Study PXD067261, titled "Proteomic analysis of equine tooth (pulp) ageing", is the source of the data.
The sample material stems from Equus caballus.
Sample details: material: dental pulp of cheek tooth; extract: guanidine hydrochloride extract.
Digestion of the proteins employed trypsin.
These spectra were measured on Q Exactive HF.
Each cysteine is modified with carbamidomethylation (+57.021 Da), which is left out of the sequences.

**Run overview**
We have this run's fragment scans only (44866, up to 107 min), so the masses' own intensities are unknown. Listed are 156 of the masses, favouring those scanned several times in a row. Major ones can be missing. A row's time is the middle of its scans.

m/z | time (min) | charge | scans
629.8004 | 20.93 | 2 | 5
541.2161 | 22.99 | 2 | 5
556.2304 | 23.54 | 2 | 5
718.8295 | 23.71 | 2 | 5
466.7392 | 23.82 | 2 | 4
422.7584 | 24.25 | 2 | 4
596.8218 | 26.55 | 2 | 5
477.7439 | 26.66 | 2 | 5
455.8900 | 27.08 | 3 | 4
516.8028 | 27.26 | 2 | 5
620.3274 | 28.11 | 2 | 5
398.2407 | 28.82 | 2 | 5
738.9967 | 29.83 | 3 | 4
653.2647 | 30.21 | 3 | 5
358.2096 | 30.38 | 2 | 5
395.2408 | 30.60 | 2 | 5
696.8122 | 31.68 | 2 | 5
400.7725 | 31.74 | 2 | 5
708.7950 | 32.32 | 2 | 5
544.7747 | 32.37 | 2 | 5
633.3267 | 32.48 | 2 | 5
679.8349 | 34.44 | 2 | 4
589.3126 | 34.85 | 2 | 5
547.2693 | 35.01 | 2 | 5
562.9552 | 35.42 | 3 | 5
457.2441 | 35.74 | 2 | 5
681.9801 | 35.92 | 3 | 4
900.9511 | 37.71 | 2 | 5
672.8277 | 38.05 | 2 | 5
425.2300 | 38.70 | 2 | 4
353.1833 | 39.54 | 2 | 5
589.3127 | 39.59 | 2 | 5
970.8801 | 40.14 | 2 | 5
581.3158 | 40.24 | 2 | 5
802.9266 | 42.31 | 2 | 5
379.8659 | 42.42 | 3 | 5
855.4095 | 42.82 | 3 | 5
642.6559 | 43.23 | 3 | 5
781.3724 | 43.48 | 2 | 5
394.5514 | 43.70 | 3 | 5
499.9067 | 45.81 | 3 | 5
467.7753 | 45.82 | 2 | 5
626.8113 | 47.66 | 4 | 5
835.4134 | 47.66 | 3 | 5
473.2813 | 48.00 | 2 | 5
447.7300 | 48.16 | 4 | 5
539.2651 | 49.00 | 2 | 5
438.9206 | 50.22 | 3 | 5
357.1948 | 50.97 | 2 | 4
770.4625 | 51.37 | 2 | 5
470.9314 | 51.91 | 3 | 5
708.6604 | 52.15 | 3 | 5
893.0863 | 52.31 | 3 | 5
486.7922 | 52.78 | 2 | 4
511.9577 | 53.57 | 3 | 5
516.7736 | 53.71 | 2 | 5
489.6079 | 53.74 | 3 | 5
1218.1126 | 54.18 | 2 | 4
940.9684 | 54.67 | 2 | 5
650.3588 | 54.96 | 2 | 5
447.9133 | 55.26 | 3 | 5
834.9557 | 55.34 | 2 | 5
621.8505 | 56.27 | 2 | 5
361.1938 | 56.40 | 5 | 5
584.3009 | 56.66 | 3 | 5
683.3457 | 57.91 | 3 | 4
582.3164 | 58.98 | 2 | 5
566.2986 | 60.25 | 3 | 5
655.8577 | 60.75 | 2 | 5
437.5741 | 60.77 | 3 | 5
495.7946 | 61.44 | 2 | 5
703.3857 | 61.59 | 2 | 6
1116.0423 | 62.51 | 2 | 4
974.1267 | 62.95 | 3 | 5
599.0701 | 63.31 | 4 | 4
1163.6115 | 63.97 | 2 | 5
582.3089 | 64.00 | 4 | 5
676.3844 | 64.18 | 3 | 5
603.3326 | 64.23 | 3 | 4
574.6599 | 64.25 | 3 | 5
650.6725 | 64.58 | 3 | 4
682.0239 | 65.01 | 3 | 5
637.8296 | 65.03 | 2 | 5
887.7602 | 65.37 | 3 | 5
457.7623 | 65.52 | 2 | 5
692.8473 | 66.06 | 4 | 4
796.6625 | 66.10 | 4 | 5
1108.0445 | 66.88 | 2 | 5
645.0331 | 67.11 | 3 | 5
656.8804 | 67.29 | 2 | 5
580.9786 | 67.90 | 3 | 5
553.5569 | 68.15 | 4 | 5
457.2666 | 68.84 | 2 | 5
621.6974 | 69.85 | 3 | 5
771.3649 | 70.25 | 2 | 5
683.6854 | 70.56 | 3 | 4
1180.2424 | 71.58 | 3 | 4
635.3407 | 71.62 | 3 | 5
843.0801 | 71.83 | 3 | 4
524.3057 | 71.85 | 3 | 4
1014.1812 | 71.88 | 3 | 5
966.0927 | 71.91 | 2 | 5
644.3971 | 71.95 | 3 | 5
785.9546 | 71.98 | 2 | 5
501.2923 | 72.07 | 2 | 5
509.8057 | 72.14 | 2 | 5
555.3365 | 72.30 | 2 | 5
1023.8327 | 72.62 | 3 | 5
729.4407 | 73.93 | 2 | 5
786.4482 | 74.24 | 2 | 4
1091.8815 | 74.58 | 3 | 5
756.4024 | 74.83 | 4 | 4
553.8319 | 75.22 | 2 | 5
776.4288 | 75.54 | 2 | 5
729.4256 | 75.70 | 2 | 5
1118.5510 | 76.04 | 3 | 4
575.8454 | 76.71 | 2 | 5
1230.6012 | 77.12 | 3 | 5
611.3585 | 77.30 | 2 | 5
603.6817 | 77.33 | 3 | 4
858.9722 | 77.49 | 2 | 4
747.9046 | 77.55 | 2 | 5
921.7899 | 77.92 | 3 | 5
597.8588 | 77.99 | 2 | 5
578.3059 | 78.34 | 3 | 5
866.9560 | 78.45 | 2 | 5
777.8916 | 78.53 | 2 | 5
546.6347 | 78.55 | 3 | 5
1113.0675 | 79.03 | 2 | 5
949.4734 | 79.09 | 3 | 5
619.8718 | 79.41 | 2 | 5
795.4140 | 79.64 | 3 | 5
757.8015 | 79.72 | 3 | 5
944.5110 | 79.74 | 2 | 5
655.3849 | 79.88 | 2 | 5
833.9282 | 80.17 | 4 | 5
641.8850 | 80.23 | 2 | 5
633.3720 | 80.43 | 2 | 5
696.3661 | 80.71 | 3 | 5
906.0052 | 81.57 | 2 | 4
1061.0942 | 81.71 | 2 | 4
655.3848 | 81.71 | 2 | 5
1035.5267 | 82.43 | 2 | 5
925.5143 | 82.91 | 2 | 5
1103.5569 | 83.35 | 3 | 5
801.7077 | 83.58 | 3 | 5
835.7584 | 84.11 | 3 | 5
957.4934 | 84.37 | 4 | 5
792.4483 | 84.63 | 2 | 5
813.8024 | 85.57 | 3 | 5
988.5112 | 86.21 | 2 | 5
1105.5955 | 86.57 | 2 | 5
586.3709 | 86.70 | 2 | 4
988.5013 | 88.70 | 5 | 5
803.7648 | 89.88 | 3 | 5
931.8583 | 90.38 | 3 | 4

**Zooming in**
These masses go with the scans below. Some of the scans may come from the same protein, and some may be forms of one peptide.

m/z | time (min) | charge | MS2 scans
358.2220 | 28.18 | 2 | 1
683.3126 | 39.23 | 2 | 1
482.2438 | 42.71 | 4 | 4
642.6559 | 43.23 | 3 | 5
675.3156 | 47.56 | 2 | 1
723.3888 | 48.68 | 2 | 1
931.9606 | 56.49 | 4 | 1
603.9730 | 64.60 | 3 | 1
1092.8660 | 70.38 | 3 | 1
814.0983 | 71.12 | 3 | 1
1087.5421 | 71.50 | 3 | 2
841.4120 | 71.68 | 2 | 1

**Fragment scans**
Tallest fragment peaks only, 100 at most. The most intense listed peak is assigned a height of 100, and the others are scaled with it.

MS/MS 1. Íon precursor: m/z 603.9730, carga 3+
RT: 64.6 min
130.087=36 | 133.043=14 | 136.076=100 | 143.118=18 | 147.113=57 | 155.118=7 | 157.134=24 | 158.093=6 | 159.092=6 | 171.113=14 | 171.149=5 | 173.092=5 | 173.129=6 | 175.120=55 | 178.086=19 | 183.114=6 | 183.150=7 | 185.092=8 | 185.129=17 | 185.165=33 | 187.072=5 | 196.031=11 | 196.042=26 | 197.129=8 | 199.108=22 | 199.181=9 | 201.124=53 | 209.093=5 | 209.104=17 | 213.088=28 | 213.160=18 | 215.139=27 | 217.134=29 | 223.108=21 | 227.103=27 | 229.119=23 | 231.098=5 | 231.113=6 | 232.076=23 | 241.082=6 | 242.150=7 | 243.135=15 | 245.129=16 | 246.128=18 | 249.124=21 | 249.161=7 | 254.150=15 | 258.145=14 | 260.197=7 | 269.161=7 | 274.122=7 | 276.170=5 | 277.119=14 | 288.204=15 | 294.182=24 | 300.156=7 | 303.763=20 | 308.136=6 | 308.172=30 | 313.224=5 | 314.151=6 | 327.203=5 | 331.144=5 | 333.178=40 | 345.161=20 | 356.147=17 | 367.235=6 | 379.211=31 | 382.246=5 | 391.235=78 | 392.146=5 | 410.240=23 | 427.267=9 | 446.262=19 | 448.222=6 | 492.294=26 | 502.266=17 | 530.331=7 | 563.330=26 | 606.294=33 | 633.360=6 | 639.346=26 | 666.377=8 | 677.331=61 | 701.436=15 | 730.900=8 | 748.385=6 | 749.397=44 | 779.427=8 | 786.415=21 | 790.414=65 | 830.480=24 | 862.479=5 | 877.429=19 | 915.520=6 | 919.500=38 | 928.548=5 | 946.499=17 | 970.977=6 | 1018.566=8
Assignments:
y1 147.11
y2 294.18
y3 391.24
y5 633.36
y6 748.39
y7 877.43
b3 313.22
b4 427.27
b6 639.35
b7 786.42
y1-NH3 130.09
y2-H2O 276.17
y4-H2O 502.27
b4-NH3 410.24
b5-NH3^2+ 254.15
Likeliest peptide: KIANPDFFEDLEPFK - 0.99
From: Calnexin (CANX, F6SPH9)
Probably mixed in: VAHALAEGLGVIACIGEK, 3+, precursor 603.33. Ions: b2 171.11, b3 308.17, y3 333.18, b4 379.21, y4 446.26, b5 492.29, b6 563.33, y5 606.29, y6 677.33, b8 749.40, y7 790.41, b9 862.48, b10 919.50, y9 946.50, b11 1018.57

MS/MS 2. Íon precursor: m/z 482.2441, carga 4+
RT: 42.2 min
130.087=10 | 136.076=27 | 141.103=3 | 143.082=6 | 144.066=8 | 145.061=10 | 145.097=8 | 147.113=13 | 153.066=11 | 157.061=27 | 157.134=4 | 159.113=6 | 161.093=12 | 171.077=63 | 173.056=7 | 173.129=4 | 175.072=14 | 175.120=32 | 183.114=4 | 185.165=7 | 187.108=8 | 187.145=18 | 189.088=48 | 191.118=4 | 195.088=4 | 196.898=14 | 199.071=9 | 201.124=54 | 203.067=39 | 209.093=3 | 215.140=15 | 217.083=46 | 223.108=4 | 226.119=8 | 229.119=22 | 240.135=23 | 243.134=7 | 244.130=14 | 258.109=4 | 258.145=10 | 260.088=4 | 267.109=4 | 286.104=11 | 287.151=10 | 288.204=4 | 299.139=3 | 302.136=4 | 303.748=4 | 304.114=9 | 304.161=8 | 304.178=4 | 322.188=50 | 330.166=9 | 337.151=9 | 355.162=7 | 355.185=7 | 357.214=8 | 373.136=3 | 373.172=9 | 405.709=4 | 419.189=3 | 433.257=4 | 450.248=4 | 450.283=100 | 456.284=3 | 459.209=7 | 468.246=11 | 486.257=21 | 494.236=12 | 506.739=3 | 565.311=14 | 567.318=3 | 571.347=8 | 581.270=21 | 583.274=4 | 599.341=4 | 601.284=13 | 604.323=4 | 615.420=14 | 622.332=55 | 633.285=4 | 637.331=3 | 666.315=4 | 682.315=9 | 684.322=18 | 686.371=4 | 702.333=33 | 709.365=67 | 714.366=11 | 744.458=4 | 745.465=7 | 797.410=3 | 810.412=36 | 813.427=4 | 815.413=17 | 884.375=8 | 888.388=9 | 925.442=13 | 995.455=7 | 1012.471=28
Assignments:
y1 147.11
y3 450.28
y4 565.31
y5 622.33
y6 709.37
y6^2+ 355.19
y7 810.41
y7^2+ 405.71
y8 925.44
y9 1012.47
y9^2+ 506.74
b2 217.08
b3 330.17
b4 459.21
b6 702.33
b7 815.41
y1-NH3 130.09
y3-NH3 433.26
y5-H2O 604.32
b2-H2O 199.07
b6-H2O 684.32
b7-H2O 797.41
a2 189.09
SGD internal 260.09
SDT-H2O internal 286.10
VSD internal 302.14
SDT internal 304.11
EKD-H2O internal 355.16
KDI internal 357.21
EKD internal 373.17
KDIV internal 456.28
DLEK internal 486.26
Likeliest peptide: TDLEKDIVSDTSGDFRK - 0.99
From: Annexin (ANXA2, A0A9L0RJG1)

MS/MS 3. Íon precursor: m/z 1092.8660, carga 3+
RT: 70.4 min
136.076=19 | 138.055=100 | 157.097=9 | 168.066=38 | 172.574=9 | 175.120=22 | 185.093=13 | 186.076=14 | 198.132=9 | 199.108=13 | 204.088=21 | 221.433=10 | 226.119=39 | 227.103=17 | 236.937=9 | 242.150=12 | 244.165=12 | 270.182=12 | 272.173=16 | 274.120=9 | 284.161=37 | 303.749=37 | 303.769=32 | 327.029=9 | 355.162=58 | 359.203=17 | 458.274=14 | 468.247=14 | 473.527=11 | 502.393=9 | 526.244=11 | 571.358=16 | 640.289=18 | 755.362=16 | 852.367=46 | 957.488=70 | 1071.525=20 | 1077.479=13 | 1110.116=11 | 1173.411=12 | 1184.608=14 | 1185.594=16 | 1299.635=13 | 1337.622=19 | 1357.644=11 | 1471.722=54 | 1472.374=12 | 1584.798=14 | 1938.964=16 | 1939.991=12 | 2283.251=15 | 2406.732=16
Assignments:
y1 175.12
y2 272.17
y3 359.20
y4 458.27
y5 571.36
y8 957.49
y9 1071.53
y10 1184.61
y11 1299.64
y13 1471.72
y14 1584.80
y17 1938.96
b4 526.24
b5 640.29
b7 852.37
b9 1077.48
b11 1337.62
VSP internal 284.16
PEQ internal 355.16
IPEQ internal 468.25
Likeliest peptide: M(ox)QHLNPDPQFIPEQITADINPECLVSPR as its M+1 isotope - 0.90; or M(ox)QHLNPDPQFIPEQ(deam)ITADINPECLVSPR - 0.05
The extra dalton could be deamidation or an isotope peak.
From: FERM domain containing kindlin 2 (FERMT2, A0A9L0S7S8)

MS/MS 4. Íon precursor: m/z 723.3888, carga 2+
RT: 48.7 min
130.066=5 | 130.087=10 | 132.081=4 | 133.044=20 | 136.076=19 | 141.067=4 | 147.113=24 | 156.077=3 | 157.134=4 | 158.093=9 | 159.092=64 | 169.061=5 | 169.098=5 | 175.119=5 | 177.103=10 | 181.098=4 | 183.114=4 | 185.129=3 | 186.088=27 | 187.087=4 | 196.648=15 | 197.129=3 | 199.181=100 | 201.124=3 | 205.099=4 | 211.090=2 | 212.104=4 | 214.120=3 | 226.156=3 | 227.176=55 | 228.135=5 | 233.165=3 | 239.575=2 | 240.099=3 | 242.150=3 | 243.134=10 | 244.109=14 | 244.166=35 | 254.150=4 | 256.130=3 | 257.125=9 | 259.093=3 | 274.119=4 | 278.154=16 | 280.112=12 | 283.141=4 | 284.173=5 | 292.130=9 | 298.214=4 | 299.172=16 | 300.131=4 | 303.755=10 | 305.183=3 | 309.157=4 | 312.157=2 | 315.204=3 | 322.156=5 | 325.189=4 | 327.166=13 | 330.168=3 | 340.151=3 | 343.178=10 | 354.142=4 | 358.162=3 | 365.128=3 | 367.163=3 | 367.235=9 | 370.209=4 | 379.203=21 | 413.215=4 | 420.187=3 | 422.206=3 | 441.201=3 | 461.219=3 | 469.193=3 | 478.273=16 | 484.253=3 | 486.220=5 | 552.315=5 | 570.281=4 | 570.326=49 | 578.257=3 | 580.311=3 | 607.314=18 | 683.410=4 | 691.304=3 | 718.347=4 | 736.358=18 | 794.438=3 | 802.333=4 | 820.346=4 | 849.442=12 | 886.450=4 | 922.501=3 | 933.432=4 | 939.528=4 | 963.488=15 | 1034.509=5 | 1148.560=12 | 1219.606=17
Assignments:
y1 147.11
y2 278.15
y3 379.20
y4 478.27
y5 607.31
y6 736.36
y7 849.44
y8 963.49
y10 1148.56
y11 1219.61
b2 227.18
b3 298.21
y1-NH3 130.09
y6-H2O 718.35
b6-NH3 580.31
a2 199.18
ANA internal 257.13
LAN internal 299.17
NAN internal 300.13
EVT-H2O internal 312.16
EVT internal 330.17
EEV-H2O internal 340.15
EEV internal 358.16
LANA internal 370.21
NANL internal 413.22
NLEE internal 486.22
Likeliest peptide: LLANANLEEVTMK - 0.99
From: Protein DEK (DEK, A0A9L0T583)

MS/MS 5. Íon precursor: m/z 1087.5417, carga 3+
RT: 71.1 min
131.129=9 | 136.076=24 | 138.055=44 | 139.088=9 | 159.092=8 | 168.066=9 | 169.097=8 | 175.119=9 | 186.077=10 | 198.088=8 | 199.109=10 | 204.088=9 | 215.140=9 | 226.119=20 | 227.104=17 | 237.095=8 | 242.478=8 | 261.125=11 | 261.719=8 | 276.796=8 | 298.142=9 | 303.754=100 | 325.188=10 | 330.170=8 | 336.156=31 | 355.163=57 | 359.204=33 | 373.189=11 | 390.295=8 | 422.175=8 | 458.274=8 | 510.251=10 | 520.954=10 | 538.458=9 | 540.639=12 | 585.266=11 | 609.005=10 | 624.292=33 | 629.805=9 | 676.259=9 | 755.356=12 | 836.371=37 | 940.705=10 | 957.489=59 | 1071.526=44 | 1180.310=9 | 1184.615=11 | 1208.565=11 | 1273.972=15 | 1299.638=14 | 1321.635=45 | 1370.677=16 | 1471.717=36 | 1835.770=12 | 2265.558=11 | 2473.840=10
Assignments:
y1 175.12
y3 359.20
y4 458.27
y8 957.49
y9 1071.53
y10 1184.62
y11 1299.64
y12 1370.68
y13 1471.72
b4 510.25
b5 624.29
b7 836.37
b10 1208.57
b11 1321.64
LNP internal 325.19
PEQ internal 355.16
PQF internal 373.19
PDPQF internal 585.27
Likeliest peptide: MQHLNPDPQFIPEQITADINPECLVSPR as its M+1 isotope - 0.98
From: FERM domain containing kindlin 2 (FERMT2, A0A9L0S7S8)

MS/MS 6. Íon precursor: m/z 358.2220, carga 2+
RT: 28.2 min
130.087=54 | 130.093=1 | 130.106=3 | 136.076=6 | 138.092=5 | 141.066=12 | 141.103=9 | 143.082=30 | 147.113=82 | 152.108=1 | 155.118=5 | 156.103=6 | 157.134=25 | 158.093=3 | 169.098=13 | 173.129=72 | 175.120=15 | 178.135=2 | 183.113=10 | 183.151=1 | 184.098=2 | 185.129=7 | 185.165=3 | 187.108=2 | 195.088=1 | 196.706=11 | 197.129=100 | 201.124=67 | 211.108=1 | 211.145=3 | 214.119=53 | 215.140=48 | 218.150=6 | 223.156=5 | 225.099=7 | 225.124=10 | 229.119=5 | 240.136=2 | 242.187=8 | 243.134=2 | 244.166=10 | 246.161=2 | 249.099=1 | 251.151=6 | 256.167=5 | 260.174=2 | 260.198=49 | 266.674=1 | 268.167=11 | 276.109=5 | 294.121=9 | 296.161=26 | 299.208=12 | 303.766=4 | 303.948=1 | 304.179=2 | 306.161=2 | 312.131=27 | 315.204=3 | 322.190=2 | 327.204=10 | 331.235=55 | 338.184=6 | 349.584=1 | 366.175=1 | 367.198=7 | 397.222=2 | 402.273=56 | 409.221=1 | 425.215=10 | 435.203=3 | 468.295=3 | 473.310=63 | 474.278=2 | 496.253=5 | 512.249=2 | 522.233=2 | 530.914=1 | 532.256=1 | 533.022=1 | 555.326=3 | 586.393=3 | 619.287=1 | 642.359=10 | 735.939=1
Assignments:
y1 147.11
y2 260.20
y3 331.24
y4 402.27
y5 473.31
y6 586.39
b2 243.13
y1-NH3 130.09
y2-H2O 242.19
b2-H2O 225.12
b3-H2O 296.16
b4-H2O 367.20
a2 215.14
AA internal 143.08
LA-CO internal 157.13
LA internal 185.13
AAA internal 214.12
LAA internal 256.17
LAAA internal 327.20
Likeliest peptide: ELAAALK - 0.99
From: Annexin (ANXA2, A0A9L0RJG1)

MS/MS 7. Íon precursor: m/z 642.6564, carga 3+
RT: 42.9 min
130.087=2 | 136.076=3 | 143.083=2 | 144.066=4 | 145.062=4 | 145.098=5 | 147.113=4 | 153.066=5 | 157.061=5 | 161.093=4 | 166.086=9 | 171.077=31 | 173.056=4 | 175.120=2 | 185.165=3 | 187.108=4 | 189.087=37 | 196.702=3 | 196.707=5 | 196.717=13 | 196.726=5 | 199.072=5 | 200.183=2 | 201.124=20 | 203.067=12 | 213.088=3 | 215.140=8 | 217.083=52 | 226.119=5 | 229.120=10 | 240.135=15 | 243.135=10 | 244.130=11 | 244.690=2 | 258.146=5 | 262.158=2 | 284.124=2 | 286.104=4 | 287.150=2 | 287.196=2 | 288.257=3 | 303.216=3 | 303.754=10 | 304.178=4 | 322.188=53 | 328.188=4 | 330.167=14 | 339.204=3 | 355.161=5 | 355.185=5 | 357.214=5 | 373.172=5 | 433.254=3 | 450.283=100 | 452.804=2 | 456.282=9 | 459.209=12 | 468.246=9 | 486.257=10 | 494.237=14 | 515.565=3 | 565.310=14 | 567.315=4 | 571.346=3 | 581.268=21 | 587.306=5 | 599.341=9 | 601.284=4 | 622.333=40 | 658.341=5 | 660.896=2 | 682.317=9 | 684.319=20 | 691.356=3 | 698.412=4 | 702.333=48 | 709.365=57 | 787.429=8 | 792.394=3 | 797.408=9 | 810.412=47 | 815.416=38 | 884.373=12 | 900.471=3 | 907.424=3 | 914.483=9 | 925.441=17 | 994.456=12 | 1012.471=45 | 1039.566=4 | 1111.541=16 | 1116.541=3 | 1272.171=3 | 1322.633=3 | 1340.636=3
Same neutral mass as scan 2, at another charge. Shared peaks include that scan's y3, y4, y5, y6, y6^2+, y7, y8 and y9.
Assignments:
y1 147.11
y2 303.22
y3 450.28
y4 565.31
y5 622.33
y6 709.37
y6^2+ 355.19
y7 810.41
y8 925.44
y9 1012.47
y10 1111.54
b2 217.08
b3 330.17
b4 459.21
b5 587.31
b6 702.33
b7 815.42
b8 914.48
b10 1116.54
y1-NH3 130.09
y3-NH3 433.25
y6-H2O 691.36
y7-H2O 792.39
y8-H2O 907.42
y9-H2O 994.46
y12-NH3 1322.63
b2-H2O 199.07
b6-H2O 684.32
b7-H2O 797.41
a2 189.09
SG internal 145.06
GD internal 173.06
VS internal 187.11
DL-CO internal 201.12
SD internal 203.07
LE-CO internal 215.14
DL internal 229.12
EK-H2O internal 240.14
LE internal 243.14
KD internal 244.13
EK internal 258.15
FR internal 304.18
DIV internal 328.19
EKD-H2O internal 355.16
KDI internal 357.21
EKD internal 373.17
KDIV internal 456.28
DLEK internal 486.26
Likeliest peptide: TDLEKDIVSDTSGDFRK - 0.99
From: Annexin (ANXA2, A0A9L0RJG1)

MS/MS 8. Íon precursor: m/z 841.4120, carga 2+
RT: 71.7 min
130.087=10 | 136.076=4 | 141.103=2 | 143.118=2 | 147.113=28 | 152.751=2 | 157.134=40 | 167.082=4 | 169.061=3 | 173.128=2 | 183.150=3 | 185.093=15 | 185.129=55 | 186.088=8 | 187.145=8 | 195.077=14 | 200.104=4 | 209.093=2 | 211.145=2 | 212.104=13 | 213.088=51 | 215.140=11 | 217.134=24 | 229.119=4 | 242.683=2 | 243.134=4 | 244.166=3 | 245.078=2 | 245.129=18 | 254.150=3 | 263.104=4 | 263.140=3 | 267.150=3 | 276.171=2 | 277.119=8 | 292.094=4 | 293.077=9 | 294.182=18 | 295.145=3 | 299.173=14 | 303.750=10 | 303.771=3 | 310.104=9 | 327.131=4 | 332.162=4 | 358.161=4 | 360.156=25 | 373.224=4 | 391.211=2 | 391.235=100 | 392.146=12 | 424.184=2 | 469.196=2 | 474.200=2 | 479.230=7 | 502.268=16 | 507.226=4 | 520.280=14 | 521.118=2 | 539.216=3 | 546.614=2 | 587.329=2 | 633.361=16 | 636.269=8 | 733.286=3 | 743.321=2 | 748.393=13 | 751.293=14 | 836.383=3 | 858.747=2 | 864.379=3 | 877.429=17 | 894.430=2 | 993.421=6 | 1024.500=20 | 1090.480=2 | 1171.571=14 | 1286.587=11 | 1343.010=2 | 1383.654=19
Compared with scan 1, the neutral mass is about 128.09 Da lighter. Recurring here: scan 1's y1, y2, y3, y5, y6 and y7. Shifted by that mass: that scan's b4 to 299.17 (b3 here).
Assignments:
y1 147.11
y2 294.18
y3 391.24
y4 520.28
y5 633.36
y6 748.39
y7 877.43
y8 1024.50
y9 1171.57
y10 1286.59
y11 1383.65
b2 185.13
b3 299.17
y1-NH3 130.09
y2-H2O 276.17
y3-H2O 373.22
y4-H2O 502.27
a2 157.13
PD-CO internal 185.09
AN internal 186.09
NP internal 212.10
PD internal 213.09
LE-CO internal 215.14
PF-CO internal 217.13
DL internal 229.12
LE internal 243.13
ED internal 245.08
PF internal 245.13
DF internal 263.10
FF-CO internal 267.15
FE internal 277.12
FF internal 295.15
NPD internal 327.13
EDL internal 358.16
PDF internal 360.16
FED internal 392.15
NPDF internal 474.20
PDFF internal 507.23
DFFE internal 539.22
PDFFE internal 636.27
PDFFED internal 751.29
Likeliest peptide: IANPDFFEDLEPFK - 0.99
From: Calnexin (CANX, F6SPH9)

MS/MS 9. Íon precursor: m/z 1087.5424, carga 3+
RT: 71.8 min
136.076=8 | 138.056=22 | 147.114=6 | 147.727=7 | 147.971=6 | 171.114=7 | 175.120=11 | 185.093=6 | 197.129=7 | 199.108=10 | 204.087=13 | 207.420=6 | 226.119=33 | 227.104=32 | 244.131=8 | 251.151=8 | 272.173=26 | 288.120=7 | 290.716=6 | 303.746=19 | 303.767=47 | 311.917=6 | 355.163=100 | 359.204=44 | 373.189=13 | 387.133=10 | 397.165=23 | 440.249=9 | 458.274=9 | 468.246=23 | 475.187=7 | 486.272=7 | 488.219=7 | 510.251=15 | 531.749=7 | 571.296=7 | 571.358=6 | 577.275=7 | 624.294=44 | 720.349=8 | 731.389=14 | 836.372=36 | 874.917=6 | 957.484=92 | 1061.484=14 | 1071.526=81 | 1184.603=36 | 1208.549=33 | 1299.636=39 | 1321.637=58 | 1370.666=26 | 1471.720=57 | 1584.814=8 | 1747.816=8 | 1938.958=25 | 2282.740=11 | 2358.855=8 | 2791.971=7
Assignments:
y1 175.12
y2 272.17
y3 359.20
y4 458.27
y5 571.36
y6 731.39
y8 957.48
y9 1071.53
y10 1184.60
y11 1299.64
y12 1370.67
y13 1471.72
y14 1584.81
y17 1938.96
b3 397.17
b4 510.25
b5 624.29
b7 836.37
b9 1061.48
b10 1208.55
b11 1321.64
SP internal 185.09
PE-CO internal 199.11
PQ internal 226.12
PE internal 227.10
HL internal 251.15
TAD internal 288.12
PEQ internal 355.16
PQF internal 373.19
PEC internal 387.13
IPEQ internal 468.25
PQFI internal 486.27
Likeliest peptide: MQHLNPDPQFIPEQITADINPECLVSPR as its M+1 isotope - 0.99
From: FERM domain containing kindlin 2 (FERMT2, A0A9L0S7S8)

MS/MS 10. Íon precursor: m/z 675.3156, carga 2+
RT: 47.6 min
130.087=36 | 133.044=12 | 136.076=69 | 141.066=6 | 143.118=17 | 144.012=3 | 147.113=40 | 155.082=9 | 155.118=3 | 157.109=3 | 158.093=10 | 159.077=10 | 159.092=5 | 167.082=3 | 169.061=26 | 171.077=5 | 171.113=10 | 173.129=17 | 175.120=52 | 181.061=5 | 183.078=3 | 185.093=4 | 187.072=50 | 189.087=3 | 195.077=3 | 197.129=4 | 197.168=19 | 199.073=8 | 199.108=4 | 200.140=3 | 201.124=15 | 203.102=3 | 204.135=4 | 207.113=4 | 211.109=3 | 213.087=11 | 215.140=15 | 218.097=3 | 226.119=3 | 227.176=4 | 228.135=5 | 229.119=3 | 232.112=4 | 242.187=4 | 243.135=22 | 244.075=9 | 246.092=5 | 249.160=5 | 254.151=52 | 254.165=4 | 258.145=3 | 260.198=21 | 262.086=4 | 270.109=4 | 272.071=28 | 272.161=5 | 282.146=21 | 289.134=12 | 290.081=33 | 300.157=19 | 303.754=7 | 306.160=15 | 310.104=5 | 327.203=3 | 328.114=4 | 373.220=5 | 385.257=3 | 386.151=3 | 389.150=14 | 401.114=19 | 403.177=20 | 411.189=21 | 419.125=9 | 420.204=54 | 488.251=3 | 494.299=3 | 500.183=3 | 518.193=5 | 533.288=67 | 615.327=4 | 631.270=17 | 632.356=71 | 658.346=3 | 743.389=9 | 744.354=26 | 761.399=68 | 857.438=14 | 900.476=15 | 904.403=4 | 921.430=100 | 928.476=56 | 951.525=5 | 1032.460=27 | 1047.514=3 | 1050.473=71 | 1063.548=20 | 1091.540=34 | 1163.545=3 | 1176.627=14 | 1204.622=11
Assignments:
y1 175.12
y2 306.16
y3 420.20
y4 533.29
y5 632.36
y6 761.40
y7 921.43
y8 1050.47
b2 187.07
b3 300.16
y1-H2O 157.11
y1-NH3 158.09
y2-NH3 289.13
y3-NH3 403.18
y5-NH3 615.33
y6-H2O 743.39
y7-NH3 904.40
y8-H2O 1032.46
b2-H2O 169.06
b3-H2O 282.15
b4-H2O 411.19
a2 159.08
a3 272.16
GI-CO internal 143.12
GI internal 171.11
IN-CO internal 200.14
EV-CO internal 201.12
EV-H2O internal 211.11
IE-CO internal 215.14
NM-CO internal 218.10
IN internal 228.14
EV internal 229.12
IE internal 243.14
NM internal 246.09
EC-CO internal 262.09
EC-H2O internal 272.07
EC internal 290.08
VIN internal 327.20
CEV internal 389.15
ECE-H2O internal 401.11
ECE internal 419.13
ECEV internal 518.19
immonium C(cam) 133.04
Likeliest peptide: EGIECEVINMR - 0.99
From: Pyruvate dehydrogenase E1 component subunit beta (PDHB, A0A9L0THY9)

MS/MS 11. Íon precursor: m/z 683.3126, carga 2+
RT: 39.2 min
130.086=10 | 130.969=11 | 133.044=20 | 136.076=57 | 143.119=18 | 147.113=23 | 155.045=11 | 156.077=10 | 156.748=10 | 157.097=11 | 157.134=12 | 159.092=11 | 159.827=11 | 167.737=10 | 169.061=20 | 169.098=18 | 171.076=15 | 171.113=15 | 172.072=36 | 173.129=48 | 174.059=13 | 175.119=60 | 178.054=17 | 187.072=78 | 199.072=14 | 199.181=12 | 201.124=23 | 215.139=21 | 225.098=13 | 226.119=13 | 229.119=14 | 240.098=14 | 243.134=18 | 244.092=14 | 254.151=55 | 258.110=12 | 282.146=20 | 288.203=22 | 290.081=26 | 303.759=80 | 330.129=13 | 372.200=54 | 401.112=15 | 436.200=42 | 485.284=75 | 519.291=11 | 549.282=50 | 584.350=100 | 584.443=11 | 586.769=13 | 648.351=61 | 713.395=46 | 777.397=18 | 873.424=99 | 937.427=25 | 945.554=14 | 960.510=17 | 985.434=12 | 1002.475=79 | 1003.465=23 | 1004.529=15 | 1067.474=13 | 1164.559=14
Against scan 10, this peptide measures about 15.99 Da heavier. Recurring here: scan 10's b2 and y1. Shifted by that mass: scan 10's y3 to 436.20, y4 to 549.28, y5 to 648.35, y6 to 777.40, y7 to 937.43.
Assignments:
y1 175.12
y3 436.20
y4 549.28
y5 648.35
y6 777.40
y7 937.43
b2 187.07
y3-CH4SO 372.20
y4-CH4SO 485.28
y5-CH4SO 584.35
y6-CH4SO 713.40
y7-CH4SO 873.42
y8-CH4SO 1002.48
b2-H2O 169.06
b3-H2O 282.15
immonium C(cam) 133.04
Likeliest peptide: EGIECEVINM(ox)R - 0.99
From: Pyruvate dehydrogenase E1 component subunit beta (PDHB, A0A9L0THY9)

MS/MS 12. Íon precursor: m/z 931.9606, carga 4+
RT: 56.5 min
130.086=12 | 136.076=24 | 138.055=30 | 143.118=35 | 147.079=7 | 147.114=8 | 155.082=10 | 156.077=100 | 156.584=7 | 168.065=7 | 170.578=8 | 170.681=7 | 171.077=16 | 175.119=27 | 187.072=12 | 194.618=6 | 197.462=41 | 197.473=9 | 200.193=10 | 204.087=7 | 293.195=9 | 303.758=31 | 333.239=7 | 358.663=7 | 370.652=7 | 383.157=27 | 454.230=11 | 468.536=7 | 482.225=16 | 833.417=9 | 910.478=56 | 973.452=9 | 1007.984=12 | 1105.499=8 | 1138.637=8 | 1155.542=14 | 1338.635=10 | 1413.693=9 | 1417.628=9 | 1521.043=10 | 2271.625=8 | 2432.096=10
Assignments: nothing assigned
Likeliest peptide: no reliable match

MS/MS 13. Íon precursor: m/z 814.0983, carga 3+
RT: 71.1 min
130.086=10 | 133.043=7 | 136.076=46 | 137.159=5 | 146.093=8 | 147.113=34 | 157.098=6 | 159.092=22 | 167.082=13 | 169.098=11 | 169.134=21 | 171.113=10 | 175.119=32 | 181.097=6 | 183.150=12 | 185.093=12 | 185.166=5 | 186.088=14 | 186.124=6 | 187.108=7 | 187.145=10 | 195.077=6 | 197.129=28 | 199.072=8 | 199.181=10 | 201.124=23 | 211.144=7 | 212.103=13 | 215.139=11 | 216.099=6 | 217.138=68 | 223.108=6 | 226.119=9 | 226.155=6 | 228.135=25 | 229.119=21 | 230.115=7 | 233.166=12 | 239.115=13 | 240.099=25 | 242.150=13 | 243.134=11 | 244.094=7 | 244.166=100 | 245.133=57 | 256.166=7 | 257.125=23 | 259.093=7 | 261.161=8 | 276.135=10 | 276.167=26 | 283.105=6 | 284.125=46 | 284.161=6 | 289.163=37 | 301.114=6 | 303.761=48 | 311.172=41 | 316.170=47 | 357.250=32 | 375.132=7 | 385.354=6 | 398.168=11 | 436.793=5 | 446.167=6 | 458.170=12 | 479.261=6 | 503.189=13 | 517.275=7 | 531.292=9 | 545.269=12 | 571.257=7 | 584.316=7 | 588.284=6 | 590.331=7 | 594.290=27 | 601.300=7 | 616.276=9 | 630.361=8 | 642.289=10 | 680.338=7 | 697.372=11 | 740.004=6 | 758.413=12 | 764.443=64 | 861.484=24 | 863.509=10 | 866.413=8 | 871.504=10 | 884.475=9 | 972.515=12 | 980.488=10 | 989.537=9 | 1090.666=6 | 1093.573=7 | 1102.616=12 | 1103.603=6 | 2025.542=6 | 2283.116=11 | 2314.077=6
Assignments:
y1 147.11
y2 244.17
y3 357.25
y8 861.48
y9 989.54
b2 245.13
b3 316.17
b7 697.37
b10 980.49
b11 1093.57
y1-NH3 130.09
y2-H2O 226.16
y9-NH3 972.52
a2 217.14
LAA internal 256.17
PAD internal 284.13
PVN internal 311.17
NPAD internal 398.17
PVNPA internal 479.26
PVNPAD internal 594.29
PADINM internal 642.29
immonium Y 136.08
Likeliest peptide: MLAAPVNPADINMIQGNYGILPK - 0.99
From: Enoyl-[acyl-carrier-protein] reductase, mitochondrial (MECR, F6VK27)

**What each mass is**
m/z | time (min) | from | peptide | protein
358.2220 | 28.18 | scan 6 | ELAAALK | ANXA2
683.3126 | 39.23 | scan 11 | EGIECEVINM(ox)R | PDHB
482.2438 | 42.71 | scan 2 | TDLEKDIVSDTSGDFRK | ANXA2
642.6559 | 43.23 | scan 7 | TDLEKDIVSDTSGDFRK | ANXA2
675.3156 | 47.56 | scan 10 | EGIECEVINMR | PDHB
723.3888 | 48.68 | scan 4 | LLANANLEEVTMK | DEK
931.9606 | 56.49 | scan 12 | not assigned | -
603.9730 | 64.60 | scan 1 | KIANPDFFEDLEPFK | CANX
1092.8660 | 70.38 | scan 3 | M(ox)QHLNPDPQFIPEQITADINPECLVSPR as its M+1 isotope | FERMT2
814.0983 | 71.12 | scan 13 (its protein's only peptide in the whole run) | MLAAPVNPADINMIQGNYGILPK | MECR (rests on one peptide)
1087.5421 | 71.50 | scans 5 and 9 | MQHLNPDPQFIPEQITADINPECLVSPR as its M+1 isotope | FERMT2
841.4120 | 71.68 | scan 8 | IANPDFFEDLEPFK | CANX

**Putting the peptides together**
- Scans 1 and 8: 2 peptides of Calnexin (CANX, F6SPH9). These scans cover residues 402-416 of its 586 residues.
- Scans 2, 6 and 7: 2 peptides of Annexin (ANXA2, A0A9L0RJG1). These scans cover residues 138-144 and 209-225 of its 395 residues.